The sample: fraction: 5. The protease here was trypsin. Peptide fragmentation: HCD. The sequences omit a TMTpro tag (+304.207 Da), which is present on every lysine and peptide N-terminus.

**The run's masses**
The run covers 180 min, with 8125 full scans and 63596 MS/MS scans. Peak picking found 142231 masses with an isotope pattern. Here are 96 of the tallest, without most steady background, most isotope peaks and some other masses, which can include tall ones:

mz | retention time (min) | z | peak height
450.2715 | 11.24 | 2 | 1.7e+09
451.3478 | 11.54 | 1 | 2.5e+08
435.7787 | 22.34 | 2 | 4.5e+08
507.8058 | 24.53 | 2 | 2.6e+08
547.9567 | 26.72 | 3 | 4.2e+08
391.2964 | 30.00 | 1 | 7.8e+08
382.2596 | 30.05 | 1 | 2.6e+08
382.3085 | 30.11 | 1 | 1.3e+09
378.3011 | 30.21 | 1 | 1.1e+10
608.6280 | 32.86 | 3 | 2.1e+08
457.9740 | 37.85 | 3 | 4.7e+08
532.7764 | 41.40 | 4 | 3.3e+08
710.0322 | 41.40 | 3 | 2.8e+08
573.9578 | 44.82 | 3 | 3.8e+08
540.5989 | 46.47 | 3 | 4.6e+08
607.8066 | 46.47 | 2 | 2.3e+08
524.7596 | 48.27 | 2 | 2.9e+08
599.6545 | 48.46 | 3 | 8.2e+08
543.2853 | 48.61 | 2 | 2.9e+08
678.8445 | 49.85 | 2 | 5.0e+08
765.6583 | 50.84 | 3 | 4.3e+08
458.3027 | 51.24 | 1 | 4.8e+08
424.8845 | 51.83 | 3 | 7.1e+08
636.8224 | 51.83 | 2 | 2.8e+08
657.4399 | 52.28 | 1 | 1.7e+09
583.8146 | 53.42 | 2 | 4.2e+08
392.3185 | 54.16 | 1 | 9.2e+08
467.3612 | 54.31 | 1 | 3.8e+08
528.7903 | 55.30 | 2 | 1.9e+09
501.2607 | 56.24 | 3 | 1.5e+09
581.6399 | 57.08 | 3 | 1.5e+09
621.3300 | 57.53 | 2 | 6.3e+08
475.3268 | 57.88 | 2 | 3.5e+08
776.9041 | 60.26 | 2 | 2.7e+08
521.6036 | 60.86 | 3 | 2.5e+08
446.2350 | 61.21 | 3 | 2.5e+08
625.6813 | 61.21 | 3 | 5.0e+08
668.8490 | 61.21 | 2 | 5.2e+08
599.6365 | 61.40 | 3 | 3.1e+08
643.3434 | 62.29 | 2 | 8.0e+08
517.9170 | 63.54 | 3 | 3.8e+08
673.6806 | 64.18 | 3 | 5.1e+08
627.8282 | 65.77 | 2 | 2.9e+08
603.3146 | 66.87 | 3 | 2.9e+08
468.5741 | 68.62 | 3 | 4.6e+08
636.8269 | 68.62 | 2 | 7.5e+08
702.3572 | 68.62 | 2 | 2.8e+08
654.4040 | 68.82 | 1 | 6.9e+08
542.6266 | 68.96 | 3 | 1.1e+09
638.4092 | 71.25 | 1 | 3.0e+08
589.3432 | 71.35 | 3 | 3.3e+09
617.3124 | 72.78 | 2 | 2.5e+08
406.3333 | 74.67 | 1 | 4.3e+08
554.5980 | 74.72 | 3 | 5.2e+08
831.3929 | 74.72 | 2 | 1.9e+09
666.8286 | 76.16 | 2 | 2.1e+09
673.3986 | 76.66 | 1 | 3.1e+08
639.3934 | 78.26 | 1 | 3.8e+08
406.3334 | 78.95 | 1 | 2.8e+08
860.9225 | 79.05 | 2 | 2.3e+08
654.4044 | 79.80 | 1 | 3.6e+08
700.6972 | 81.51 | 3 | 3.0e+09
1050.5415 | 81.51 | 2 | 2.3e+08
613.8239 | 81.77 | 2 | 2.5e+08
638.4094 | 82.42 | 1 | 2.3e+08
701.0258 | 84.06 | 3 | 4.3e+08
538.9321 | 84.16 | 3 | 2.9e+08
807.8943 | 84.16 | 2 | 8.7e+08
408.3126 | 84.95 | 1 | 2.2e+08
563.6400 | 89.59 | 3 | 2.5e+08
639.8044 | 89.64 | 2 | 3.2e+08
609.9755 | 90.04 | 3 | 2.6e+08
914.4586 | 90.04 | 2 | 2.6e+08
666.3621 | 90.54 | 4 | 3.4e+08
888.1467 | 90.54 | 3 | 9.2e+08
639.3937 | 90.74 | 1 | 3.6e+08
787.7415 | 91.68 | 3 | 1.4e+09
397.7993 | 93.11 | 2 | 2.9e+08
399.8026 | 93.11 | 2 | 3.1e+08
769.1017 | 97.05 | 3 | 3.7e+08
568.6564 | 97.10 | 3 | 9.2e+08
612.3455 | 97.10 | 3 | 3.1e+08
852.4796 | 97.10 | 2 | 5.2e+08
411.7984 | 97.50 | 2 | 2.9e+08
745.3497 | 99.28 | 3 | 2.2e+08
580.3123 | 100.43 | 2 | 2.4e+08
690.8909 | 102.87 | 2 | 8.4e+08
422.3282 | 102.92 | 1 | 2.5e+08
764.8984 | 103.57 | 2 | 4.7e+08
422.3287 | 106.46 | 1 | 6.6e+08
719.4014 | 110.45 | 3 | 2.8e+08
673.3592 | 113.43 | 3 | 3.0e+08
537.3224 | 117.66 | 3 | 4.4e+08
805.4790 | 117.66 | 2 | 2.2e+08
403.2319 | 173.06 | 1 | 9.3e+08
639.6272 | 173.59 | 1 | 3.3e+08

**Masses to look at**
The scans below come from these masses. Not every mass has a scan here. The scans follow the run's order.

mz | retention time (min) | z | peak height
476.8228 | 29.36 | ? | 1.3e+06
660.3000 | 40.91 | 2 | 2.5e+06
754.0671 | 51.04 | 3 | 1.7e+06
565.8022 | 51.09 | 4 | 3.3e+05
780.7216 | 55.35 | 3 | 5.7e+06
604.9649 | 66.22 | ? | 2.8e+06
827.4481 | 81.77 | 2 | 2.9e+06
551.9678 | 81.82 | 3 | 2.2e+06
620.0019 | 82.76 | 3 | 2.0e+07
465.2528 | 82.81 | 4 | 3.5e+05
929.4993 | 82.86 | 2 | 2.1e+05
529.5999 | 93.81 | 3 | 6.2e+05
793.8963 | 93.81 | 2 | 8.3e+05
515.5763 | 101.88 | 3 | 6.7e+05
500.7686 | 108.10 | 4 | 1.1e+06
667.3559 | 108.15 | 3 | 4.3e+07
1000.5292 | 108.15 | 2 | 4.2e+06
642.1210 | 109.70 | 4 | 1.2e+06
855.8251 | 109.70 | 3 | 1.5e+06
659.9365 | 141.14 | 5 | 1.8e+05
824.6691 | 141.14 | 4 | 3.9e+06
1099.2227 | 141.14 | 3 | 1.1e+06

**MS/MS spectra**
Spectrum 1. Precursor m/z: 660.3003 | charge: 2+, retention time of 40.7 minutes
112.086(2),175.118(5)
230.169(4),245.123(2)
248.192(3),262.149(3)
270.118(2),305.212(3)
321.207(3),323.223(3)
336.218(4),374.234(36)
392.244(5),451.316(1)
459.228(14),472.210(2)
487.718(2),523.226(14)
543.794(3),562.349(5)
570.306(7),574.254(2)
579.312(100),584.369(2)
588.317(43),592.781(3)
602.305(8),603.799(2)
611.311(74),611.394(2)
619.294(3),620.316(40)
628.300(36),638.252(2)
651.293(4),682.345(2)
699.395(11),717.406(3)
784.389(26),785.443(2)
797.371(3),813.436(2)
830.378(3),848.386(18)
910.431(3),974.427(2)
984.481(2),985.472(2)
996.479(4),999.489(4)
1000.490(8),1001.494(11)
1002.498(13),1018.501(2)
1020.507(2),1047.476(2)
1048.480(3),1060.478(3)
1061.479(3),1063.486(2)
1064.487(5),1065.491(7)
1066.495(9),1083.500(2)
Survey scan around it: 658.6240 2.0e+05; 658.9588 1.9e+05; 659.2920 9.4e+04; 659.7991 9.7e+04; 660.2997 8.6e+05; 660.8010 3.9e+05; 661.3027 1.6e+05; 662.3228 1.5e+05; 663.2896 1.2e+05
Assignments: 175.118 y1; 262.149 y2; 523.226 y4; 638.252 y5; 848.386 y7; 472.210 b1; 682.345 b3; 797.371 b4; 245.123 y2-NH3; 459.228 y4-CH4SO; 574.254 y5-CH4SO; 784.389 y7-CH4SO; 830.378 y7-H2O; 584.369 b3-H3PO4; 699.395 b4-H3PO4; 813.436 b5-H3PO4; 611.311 parent-H3PO4++; 628.300 parent-CH4SO++; 651.293 parent-H2O++; 112.086 imm(R-NH3); 305.212 whole tag
Peptide call: S[Phospho]PLDNM[Oxidation]SR (high, 90%)

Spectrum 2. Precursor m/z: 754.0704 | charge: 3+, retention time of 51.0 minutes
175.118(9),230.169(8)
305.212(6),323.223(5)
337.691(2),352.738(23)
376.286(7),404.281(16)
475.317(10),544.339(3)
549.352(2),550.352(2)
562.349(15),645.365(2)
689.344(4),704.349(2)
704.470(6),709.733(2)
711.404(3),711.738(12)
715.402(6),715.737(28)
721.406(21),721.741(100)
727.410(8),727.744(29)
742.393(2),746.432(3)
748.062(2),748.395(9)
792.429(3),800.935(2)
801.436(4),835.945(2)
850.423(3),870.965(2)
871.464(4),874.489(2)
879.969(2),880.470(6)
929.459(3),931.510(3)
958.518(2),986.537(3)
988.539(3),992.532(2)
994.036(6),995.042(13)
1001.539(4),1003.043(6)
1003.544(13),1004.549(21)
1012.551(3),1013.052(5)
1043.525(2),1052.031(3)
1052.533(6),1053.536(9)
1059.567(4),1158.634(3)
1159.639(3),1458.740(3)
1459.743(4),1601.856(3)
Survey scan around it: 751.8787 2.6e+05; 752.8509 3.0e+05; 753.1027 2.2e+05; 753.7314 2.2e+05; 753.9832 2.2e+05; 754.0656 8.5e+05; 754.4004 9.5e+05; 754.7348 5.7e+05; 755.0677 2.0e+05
Assignments: 175.118 y1; 704.470 y3; 352.738 y3++; 871.464 y4; 404.281 b1; 475.317 b2; 562.349 b3; 746.432 b5; 874.489 b6; 931.510 b7; 1059.567 b8; 1158.634 b9; 800.935 y13-H3PO4++; 879.969 y15-H3PO4++; 544.339 b3-H2O; 1458.740 b13-H3PO4; 376.286 a1; 721.406 parent-H3PO4+++; 748.062 parent-H2O+++; 748.395 parent-NH3+++; 305.212 whole tag; 801.436 y13-H3PO4++ iso1; 1159.639 b9 iso1; 1459.743 b13-H3PO4 iso1
Peptide call: VASPSQGQVGSSS[Phospho]PKR (high, 95%)

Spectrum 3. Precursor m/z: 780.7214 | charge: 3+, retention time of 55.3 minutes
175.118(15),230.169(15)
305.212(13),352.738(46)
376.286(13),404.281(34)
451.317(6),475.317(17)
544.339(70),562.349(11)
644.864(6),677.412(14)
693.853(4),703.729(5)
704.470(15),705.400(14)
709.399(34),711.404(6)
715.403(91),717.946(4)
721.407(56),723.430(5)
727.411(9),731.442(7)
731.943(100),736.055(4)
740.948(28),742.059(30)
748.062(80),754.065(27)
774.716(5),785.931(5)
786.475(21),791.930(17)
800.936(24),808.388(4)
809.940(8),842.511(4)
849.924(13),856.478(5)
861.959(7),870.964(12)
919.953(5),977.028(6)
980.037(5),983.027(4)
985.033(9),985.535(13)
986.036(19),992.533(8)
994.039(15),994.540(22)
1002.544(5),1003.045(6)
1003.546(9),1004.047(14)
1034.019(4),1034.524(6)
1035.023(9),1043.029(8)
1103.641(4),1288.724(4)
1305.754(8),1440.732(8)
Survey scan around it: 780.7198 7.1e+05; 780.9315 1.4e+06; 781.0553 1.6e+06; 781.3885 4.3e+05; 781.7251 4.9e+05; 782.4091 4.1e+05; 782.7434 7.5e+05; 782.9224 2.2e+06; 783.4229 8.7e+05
Relative to scan 2, this peptide measures about 79.95 Da heavier. Recurring here: that scan's b1, b2, y1, y3 and y3++.
Assignments: 175.118 y1; 704.470 y3; 352.738 y3++; 693.853 y10++; 849.924 y13++; 404.281 b1; 475.317 b2; 1103.641 y8-H3PO4; 1288.724 y10-H3PO4; 644.864 y10-H3PO4++; 800.936 y13-H3PO4++; 919.953 y15-H3PO4++; 544.339 b3-H3PO4; 808.388 b5-H2O; 856.478 b6-H3PO4; 1034.524 b15-H3PO4++; 376.286 a1; 748.062 parent-H3PO4+++; 774.716 parent-H2O+++; 305.212 whole tag; 1035.023 b15-H3PO4++ iso1
Peptide call: VAS[Phospho]PSQGQVGSSS[Phospho]PKR (moderate, 65%); VAS[Phospho]PSQGQVGS[Phospho]SSPKR (very low, 15%); VAS[Phospho]PSQGQVGSS[Phospho]SPKR (very low, 10%)
Positional isomers that this scan does not fully resolve.

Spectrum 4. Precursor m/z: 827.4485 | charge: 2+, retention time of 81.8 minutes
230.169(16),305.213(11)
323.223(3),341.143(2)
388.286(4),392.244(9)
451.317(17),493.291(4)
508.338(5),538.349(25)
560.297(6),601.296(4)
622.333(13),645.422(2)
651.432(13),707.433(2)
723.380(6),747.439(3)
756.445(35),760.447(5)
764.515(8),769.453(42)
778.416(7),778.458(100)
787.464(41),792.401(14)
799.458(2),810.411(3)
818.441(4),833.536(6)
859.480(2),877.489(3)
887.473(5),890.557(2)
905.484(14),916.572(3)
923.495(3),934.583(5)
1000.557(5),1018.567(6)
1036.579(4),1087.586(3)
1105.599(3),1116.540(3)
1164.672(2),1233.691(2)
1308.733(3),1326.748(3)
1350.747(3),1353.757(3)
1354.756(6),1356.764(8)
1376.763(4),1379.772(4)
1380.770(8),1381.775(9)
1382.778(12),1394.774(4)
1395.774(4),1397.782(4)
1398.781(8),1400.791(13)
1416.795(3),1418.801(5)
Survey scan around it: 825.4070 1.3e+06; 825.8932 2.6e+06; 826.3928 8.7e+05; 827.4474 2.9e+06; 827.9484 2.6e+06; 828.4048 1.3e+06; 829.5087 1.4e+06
Assignments: 451.317 y1; 538.349 y2; 651.432 y3; 764.515 y4; 392.244 b1; 493.291 b2; 622.333 b3; 723.380 b4; 1116.540 b7; 833.536 y5-H3PO4; 934.583 y6-H3PO4; 1164.672 y8-H3PO4; 792.401 b5-H3PO4; 905.484 b6-H3PO4; 1018.567 b7-H3PO4; 1105.599 b8-H3PO4; 778.458 parent-H3PO4++; 818.441 parent-H2O++; 305.213 whole tag
Peptide call: STETS[Phospho]IISK (very high, 99%)

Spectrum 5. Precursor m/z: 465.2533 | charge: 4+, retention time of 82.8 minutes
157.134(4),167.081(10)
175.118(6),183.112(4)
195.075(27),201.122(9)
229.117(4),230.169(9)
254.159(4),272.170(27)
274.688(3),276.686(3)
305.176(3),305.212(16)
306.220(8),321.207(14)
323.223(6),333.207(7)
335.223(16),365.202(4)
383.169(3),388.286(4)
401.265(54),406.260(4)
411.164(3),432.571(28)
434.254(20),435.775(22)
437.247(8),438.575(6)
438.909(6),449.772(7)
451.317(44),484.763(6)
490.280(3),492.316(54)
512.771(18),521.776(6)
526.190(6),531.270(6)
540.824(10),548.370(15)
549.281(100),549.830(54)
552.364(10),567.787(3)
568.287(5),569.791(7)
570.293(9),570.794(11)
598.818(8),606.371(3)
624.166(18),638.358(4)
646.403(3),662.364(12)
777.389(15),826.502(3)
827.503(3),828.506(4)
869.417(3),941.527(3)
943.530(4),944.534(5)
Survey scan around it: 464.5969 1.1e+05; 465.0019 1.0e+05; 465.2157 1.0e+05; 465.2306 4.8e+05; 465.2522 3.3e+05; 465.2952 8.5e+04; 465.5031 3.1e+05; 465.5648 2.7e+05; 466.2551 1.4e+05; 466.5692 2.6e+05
Assignments: 451.317 y1; 548.370 y2; 274.688 y2++; 401.265 y4++; 484.763 y5++; 598.818 y7++; 434.254 b1; 549.281 b2; 662.364 b3; 777.389 b4; 435.775 y5-H3PO4++; 492.316 y6-H3PO4++; 549.830 y7-H3PO4++; 606.371 y8-H3PO4++; 531.270 b2-H2O; 406.260 a1; 201.122 int(DL-CO); 229.117 int(DL); 254.159 int(PR); 305.212 whole tag
Peptide call: EDLDLS[Phospho]PRPK (very high, 99%)

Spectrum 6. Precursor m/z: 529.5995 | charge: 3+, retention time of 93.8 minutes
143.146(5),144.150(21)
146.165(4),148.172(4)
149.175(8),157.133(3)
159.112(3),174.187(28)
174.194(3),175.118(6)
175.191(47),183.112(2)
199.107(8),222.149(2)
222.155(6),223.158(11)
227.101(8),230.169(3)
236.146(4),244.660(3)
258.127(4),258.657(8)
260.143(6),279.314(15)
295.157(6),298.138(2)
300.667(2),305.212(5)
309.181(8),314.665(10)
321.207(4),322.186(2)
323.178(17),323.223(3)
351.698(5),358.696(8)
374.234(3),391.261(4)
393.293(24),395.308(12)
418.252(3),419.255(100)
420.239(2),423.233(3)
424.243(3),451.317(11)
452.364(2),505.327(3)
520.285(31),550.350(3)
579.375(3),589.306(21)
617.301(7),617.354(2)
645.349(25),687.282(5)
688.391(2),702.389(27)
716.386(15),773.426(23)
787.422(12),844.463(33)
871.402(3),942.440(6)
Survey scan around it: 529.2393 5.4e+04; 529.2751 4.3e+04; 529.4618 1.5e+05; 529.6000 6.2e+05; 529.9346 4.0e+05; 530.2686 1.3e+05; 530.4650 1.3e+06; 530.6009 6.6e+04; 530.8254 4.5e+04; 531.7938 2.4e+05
Assignments: 175.118 y1; 322.186 y2; 423.233 y3; 520.285 y4; 687.282 y5; 871.402 y7; 942.440 y8; 419.255 b1; 645.349 b3; 716.386 b4; 787.422 b5; 589.306 y5-H3PO4; 295.157 y5-H3PO4++; 702.389 y6-H3PO4; 351.698 y6-H3PO4++; 773.426 y7-H3PO4; 844.463 y8-H3PO4; 391.261 a1; 617.354 a3; 688.391 a4; 199.107 int(PT); 227.101 int(PE); 298.138 int(PEA); 305.212 whole tag
Peptide call: NPEAALS[Phospho]PTFR (very high, 99%)

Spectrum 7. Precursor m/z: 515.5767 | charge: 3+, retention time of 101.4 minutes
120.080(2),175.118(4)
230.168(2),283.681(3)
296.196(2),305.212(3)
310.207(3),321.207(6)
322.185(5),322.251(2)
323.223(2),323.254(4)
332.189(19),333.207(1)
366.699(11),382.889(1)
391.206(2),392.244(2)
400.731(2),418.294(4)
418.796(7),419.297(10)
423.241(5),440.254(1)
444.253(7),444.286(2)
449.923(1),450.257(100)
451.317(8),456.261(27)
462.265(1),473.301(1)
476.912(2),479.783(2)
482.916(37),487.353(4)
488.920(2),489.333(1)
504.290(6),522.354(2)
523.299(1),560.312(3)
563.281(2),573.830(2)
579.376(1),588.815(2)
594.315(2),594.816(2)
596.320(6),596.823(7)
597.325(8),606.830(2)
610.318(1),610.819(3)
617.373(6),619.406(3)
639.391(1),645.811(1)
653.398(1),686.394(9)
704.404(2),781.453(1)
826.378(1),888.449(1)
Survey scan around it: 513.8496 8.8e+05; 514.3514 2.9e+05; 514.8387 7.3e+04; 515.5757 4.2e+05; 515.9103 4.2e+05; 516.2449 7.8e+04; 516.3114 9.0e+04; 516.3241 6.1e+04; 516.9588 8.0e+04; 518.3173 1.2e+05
Assignments: 175.118 y1; 322.185 y2; 332.189 b3++; 391.206 y3-H3PO4; 504.290 y4-H3PO4; 617.373 y5-H3PO4; 366.699 b4-H3PO4++; 423.241 b5-H3PO4++; 479.783 b6-H3PO4++; 563.281 b7-H3PO4++; 482.916 parent-H3PO4+++; 120.080 imm(F); 305.212 whole tag
Peptide call: RSDS[Phospho]LLS[Phospho]FR (moderate, 80%); RS[Phospho]DSLLS[Phospho]FR (very low, 15%)
Positional isomers that this scan does not fully resolve.

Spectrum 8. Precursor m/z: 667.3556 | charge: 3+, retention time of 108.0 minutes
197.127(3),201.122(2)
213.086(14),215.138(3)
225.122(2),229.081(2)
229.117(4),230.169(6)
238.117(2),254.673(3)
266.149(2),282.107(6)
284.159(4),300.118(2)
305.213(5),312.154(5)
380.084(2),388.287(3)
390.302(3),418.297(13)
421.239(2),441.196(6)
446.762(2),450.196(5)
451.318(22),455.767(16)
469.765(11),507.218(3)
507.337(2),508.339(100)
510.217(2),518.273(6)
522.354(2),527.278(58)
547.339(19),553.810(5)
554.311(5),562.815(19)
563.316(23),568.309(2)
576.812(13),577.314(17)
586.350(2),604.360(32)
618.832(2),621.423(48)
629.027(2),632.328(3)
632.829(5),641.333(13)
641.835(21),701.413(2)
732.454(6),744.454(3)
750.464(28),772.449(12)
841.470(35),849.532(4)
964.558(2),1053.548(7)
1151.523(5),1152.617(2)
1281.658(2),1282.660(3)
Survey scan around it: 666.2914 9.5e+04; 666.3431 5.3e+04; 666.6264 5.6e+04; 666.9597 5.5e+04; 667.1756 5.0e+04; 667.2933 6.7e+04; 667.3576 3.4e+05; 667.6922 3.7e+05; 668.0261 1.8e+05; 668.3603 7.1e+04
Assignments: 451.318 y1; 508.339 y2; 254.673 y2++; 621.423 y3; 750.464 y4; 849.532 y5; 964.558 y6; 418.297 b1; 547.339 b2; 604.360 b3; 701.413 b4; 772.449 b5; 1151.523 b8; 732.454 y4-H2O; 586.350 b3-H2O; 841.470 b6-H3PO4; 1053.548 b8-H3PO4; 1152.617 b9-H3PO4; 1281.658 b10-H3PO4; 390.302 a1; 744.454 a5; 201.122 int(VE-CO); 213.086 int(PD); 229.117 int(VE); 312.154 int(PDV); 380.084 int(S[Phospho]PD); 441.196 int(PDVE); 305.213 whole tag; 1282.660 b10-H3PO4 iso1
Peptide call: LEGPAS[Phospho]PDVELGK (very high, 99%)

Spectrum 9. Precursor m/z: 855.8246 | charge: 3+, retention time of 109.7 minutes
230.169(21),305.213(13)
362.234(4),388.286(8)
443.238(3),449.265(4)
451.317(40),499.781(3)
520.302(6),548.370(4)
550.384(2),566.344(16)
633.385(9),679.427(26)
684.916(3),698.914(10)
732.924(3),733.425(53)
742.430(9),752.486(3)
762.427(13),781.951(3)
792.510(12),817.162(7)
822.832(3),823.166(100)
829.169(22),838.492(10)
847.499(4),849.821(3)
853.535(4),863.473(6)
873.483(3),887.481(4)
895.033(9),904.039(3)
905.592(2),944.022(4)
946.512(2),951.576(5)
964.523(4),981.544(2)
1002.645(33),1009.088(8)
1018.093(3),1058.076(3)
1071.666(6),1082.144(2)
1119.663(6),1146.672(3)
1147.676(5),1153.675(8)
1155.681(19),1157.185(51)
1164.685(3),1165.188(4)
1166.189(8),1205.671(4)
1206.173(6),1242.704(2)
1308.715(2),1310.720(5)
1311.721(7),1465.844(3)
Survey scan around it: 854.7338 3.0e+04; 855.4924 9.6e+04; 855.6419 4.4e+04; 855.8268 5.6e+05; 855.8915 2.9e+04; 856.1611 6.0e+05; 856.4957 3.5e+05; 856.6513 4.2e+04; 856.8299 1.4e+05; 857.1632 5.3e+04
Assignments: 451.317 y1; 566.344 y2; 679.427 y3; 792.510 y4; 905.592 y5; 1002.645 y6; 362.234 b1; 449.265 b2; 520.302 b3; 633.385 b4; 762.427 b5; 863.473 b6; 964.523 b7; 698.914 b8++; 887.481 b11++; 944.022 b12++; 1058.076 b14++; 1071.666 y7-H3PO4; 752.486 y8-H3PO4++; 853.535 y10-H3PO4++; 946.512 b7-H2O; 1465.844 b9-H3PO4; 733.425 b9-H3PO4++; 781.951 b10-H3PO4++; 838.492 b11-H3PO4++; 895.033 b12-H3PO4++; 951.576 b13-H3PO4++; 1009.088 b14-H3PO4++; 823.166 parent-H3PO4+++; 849.821 parent-H2O+++; 305.213 whole tag
Peptide call: GSALETTKS[Phospho]PLIIDK (very high, 99%)

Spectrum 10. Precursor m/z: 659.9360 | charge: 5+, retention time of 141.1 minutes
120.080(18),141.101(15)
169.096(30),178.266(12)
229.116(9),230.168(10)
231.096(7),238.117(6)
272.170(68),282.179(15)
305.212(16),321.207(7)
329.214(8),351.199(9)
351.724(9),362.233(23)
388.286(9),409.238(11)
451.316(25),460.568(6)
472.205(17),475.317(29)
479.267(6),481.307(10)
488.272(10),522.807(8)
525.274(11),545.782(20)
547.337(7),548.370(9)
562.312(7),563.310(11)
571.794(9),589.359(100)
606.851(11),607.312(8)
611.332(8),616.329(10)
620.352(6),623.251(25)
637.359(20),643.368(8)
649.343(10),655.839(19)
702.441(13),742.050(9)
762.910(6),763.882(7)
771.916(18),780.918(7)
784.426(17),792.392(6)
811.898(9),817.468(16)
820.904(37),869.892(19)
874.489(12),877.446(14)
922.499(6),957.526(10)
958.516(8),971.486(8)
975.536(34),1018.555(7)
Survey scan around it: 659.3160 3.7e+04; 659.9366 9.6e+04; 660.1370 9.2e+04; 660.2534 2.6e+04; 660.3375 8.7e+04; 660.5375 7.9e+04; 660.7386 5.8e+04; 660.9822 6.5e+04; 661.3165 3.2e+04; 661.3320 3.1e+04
Assignments: 272.170 y2; 623.251 y5; 571.794 y7++; 607.312 y8++; 655.839 y9++; 869.892 y13++; 362.233 b1; 475.317 b2; 589.359 b3; 702.441 b4; 817.468 b5; 874.489 b6; 975.536 b7; 525.274 y5-H3PO4; 522.807 y7-H3PO4++; 606.851 y9-H3PO4++; 763.882 y11-H3PO4++; 792.392 y12-H3PO4++; 820.904 y13-H3PO4++; 877.446 y14-H3PO4++; 971.486 y16-H3PO4++; 957.526 b7-H2O; 958.516 b7-NH3; 141.101 int(PA-CO); 169.096 int(PA); 229.116 int(LD); 282.179 int(PAL); 120.080 imm(F); 305.212 whole tag
Peptide call: GLNLDGTPALSTLGGFS[Phospho]PASKPSS[Phospho]PR (high, 90%); GLNLDGTPALSTLGGFS[Phospho]PASKPS[Phospho]SPR (very low, 5%)
Positional isomers that this scan does not fully resolve.

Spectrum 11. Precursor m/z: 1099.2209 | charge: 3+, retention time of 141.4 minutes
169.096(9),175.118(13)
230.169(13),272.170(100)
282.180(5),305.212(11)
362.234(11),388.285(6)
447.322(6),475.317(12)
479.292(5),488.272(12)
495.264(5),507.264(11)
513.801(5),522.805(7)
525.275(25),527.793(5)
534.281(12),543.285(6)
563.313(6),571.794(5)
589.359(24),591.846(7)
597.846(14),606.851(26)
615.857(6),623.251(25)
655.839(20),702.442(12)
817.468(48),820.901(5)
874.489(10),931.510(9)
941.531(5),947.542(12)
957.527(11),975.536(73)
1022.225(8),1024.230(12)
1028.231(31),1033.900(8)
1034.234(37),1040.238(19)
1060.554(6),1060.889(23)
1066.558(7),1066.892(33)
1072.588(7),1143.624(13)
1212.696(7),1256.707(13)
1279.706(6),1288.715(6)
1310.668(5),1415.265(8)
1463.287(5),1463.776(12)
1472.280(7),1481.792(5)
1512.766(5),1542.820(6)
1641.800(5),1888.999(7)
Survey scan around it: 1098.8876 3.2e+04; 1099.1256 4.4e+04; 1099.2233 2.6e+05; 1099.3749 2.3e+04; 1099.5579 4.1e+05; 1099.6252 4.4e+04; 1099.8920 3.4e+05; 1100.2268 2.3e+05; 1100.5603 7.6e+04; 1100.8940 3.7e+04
Same neutral mass as scan 10, at another charge and at about the same time. Recurring here: that scan's b4, b5, b6, b7, y2, y5, y7++ and y9++.
Assignments: 175.118 y1; 272.170 y2; 623.251 y5; 571.794 y7++; 1310.668 y9; 655.839 y9++; 362.234 b1; 475.317 b2; 589.359 b3; 702.442 b4; 817.468 b5; 874.489 b6; 975.536 b7; 1072.588 b8; 1143.624 b9; 1256.707 b10; 525.275 y5-H3PO4; 479.292 y6-H3PO4++; 522.805 y7-H3PO4++; 1212.696 y9-H3PO4; 606.851 y9-H3PO4++; 820.901 y13-H3PO4++; 957.527 b7-H2O; 447.322 a2; 947.542 a7; 1066.558 parent-H3PO4+++; 169.096 int(PA); 282.180 int(PAL); 305.212 whole tag
Peptide call: GLNLDGTPALSTLGGFS[Phospho]PASKPSS[Phospho]PR (high, 90%); GLNLDGTPALSTLGGFS[Phospho]PASKPS[Phospho]SPR (very low, 5%)
Positional isomers that this scan does not fully resolve.

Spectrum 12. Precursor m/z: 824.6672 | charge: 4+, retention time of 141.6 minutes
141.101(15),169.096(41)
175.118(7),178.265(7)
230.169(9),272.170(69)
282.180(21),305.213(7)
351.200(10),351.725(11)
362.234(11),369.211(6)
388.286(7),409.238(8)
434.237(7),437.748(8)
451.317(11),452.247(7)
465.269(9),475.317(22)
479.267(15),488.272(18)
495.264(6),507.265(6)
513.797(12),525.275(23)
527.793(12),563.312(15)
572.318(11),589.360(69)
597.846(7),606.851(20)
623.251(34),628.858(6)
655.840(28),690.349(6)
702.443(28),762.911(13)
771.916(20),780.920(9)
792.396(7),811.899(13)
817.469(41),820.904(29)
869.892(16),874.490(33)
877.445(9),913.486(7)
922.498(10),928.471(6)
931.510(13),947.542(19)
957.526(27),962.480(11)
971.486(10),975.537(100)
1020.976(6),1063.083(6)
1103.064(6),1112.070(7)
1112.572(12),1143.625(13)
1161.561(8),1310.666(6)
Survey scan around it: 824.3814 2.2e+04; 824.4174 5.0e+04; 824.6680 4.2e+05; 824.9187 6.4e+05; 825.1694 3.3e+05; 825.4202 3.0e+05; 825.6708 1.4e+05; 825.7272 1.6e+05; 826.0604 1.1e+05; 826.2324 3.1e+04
The same neutral mass as scan 11, at another charge and at about the same time. Shared peaks include that scan's b6, b7, b9, y1, y2, y5, y9 and y9++.
Assignments: 175.118 y1; 272.170 y2; 623.251 y5; 1310.666 y9; 655.840 y9++; 869.892 y13++; 362.234 b1; 475.317 b2; 589.360 b3; 702.443 b4; 817.469 b5; 874.490 b6; 975.537 b7; 1143.625 b9; 525.275 y5-H3PO4; 606.851 y9-H3PO4++; 690.349 y10-H3PO4++; 792.396 y12-H3PO4++; 820.904 y13-H3PO4++; 877.445 y14-H3PO4++; 971.486 y16-H3PO4++; 1112.070 y19-H3PO4++; 957.526 b7-H2O; 947.542 a7; 141.101 int(PA-CO); 169.096 int(PA); 282.180 int(PAL); 369.211 int(PALS); 305.213 whole tag; 1112.572 y19-H3PO4++ iso1
Peptide call: GLNLDGTPALSTLGGFS[Phospho]PASKPSS[Phospho]PR (high, 90%); GLNLDGTPALSTLGGFS[Phospho]PASKPS[Phospho]SPR (very low, 10%)
Positional isomers that this scan does not fully resolve.

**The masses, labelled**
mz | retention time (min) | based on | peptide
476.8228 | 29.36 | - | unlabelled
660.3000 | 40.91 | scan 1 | S[Phospho]PLDNM[Oxidation]SR
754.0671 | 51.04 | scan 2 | VASPSQGQVGSSS[Phospho]PKR
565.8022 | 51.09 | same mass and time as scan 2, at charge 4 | VASPSQGQVGSSS[Phospho]PKR
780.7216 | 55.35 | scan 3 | VAS[Phospho]PSQGQVGSSS[Phospho]PKR (site uncertain)
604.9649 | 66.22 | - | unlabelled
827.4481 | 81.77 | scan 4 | STETS[Phospho]IISK
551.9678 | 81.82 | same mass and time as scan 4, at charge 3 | STETS[Phospho]IISK
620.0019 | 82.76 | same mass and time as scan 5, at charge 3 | EDLDLS[Phospho]PRPK
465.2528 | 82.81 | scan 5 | EDLDLS[Phospho]PRPK
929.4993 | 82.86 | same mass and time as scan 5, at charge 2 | EDLDLS[Phospho]PRPK
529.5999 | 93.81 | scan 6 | NPEAALS[Phospho]PTFR
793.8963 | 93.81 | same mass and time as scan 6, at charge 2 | NPEAALS[Phospho]PTFR
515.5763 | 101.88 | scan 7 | RSDS[Phospho]LLS[Phospho]FR (site uncertain)
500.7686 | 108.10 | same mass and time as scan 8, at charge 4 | LEGPAS[Phospho]PDVELGK
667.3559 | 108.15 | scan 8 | LEGPAS[Phospho]PDVELGK
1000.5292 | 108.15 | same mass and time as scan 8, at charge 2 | LEGPAS[Phospho]PDVELGK
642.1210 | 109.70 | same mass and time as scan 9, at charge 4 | GSALETTKS[Phospho]PLIIDK
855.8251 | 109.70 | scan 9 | GSALETTKS[Phospho]PLIIDK
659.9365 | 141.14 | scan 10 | GLNLDGTPALSTLGGFS[Phospho]PASKPSS[Phospho]PR (site uncertain)
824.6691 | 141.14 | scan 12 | GLNLDGTPALSTLGGFS[Phospho]PASKPSS[Phospho]PR (site uncertain)
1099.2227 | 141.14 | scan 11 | GLNLDGTPALSTLGGFS[Phospho]PASKPSS[Phospho]PR (site uncertain)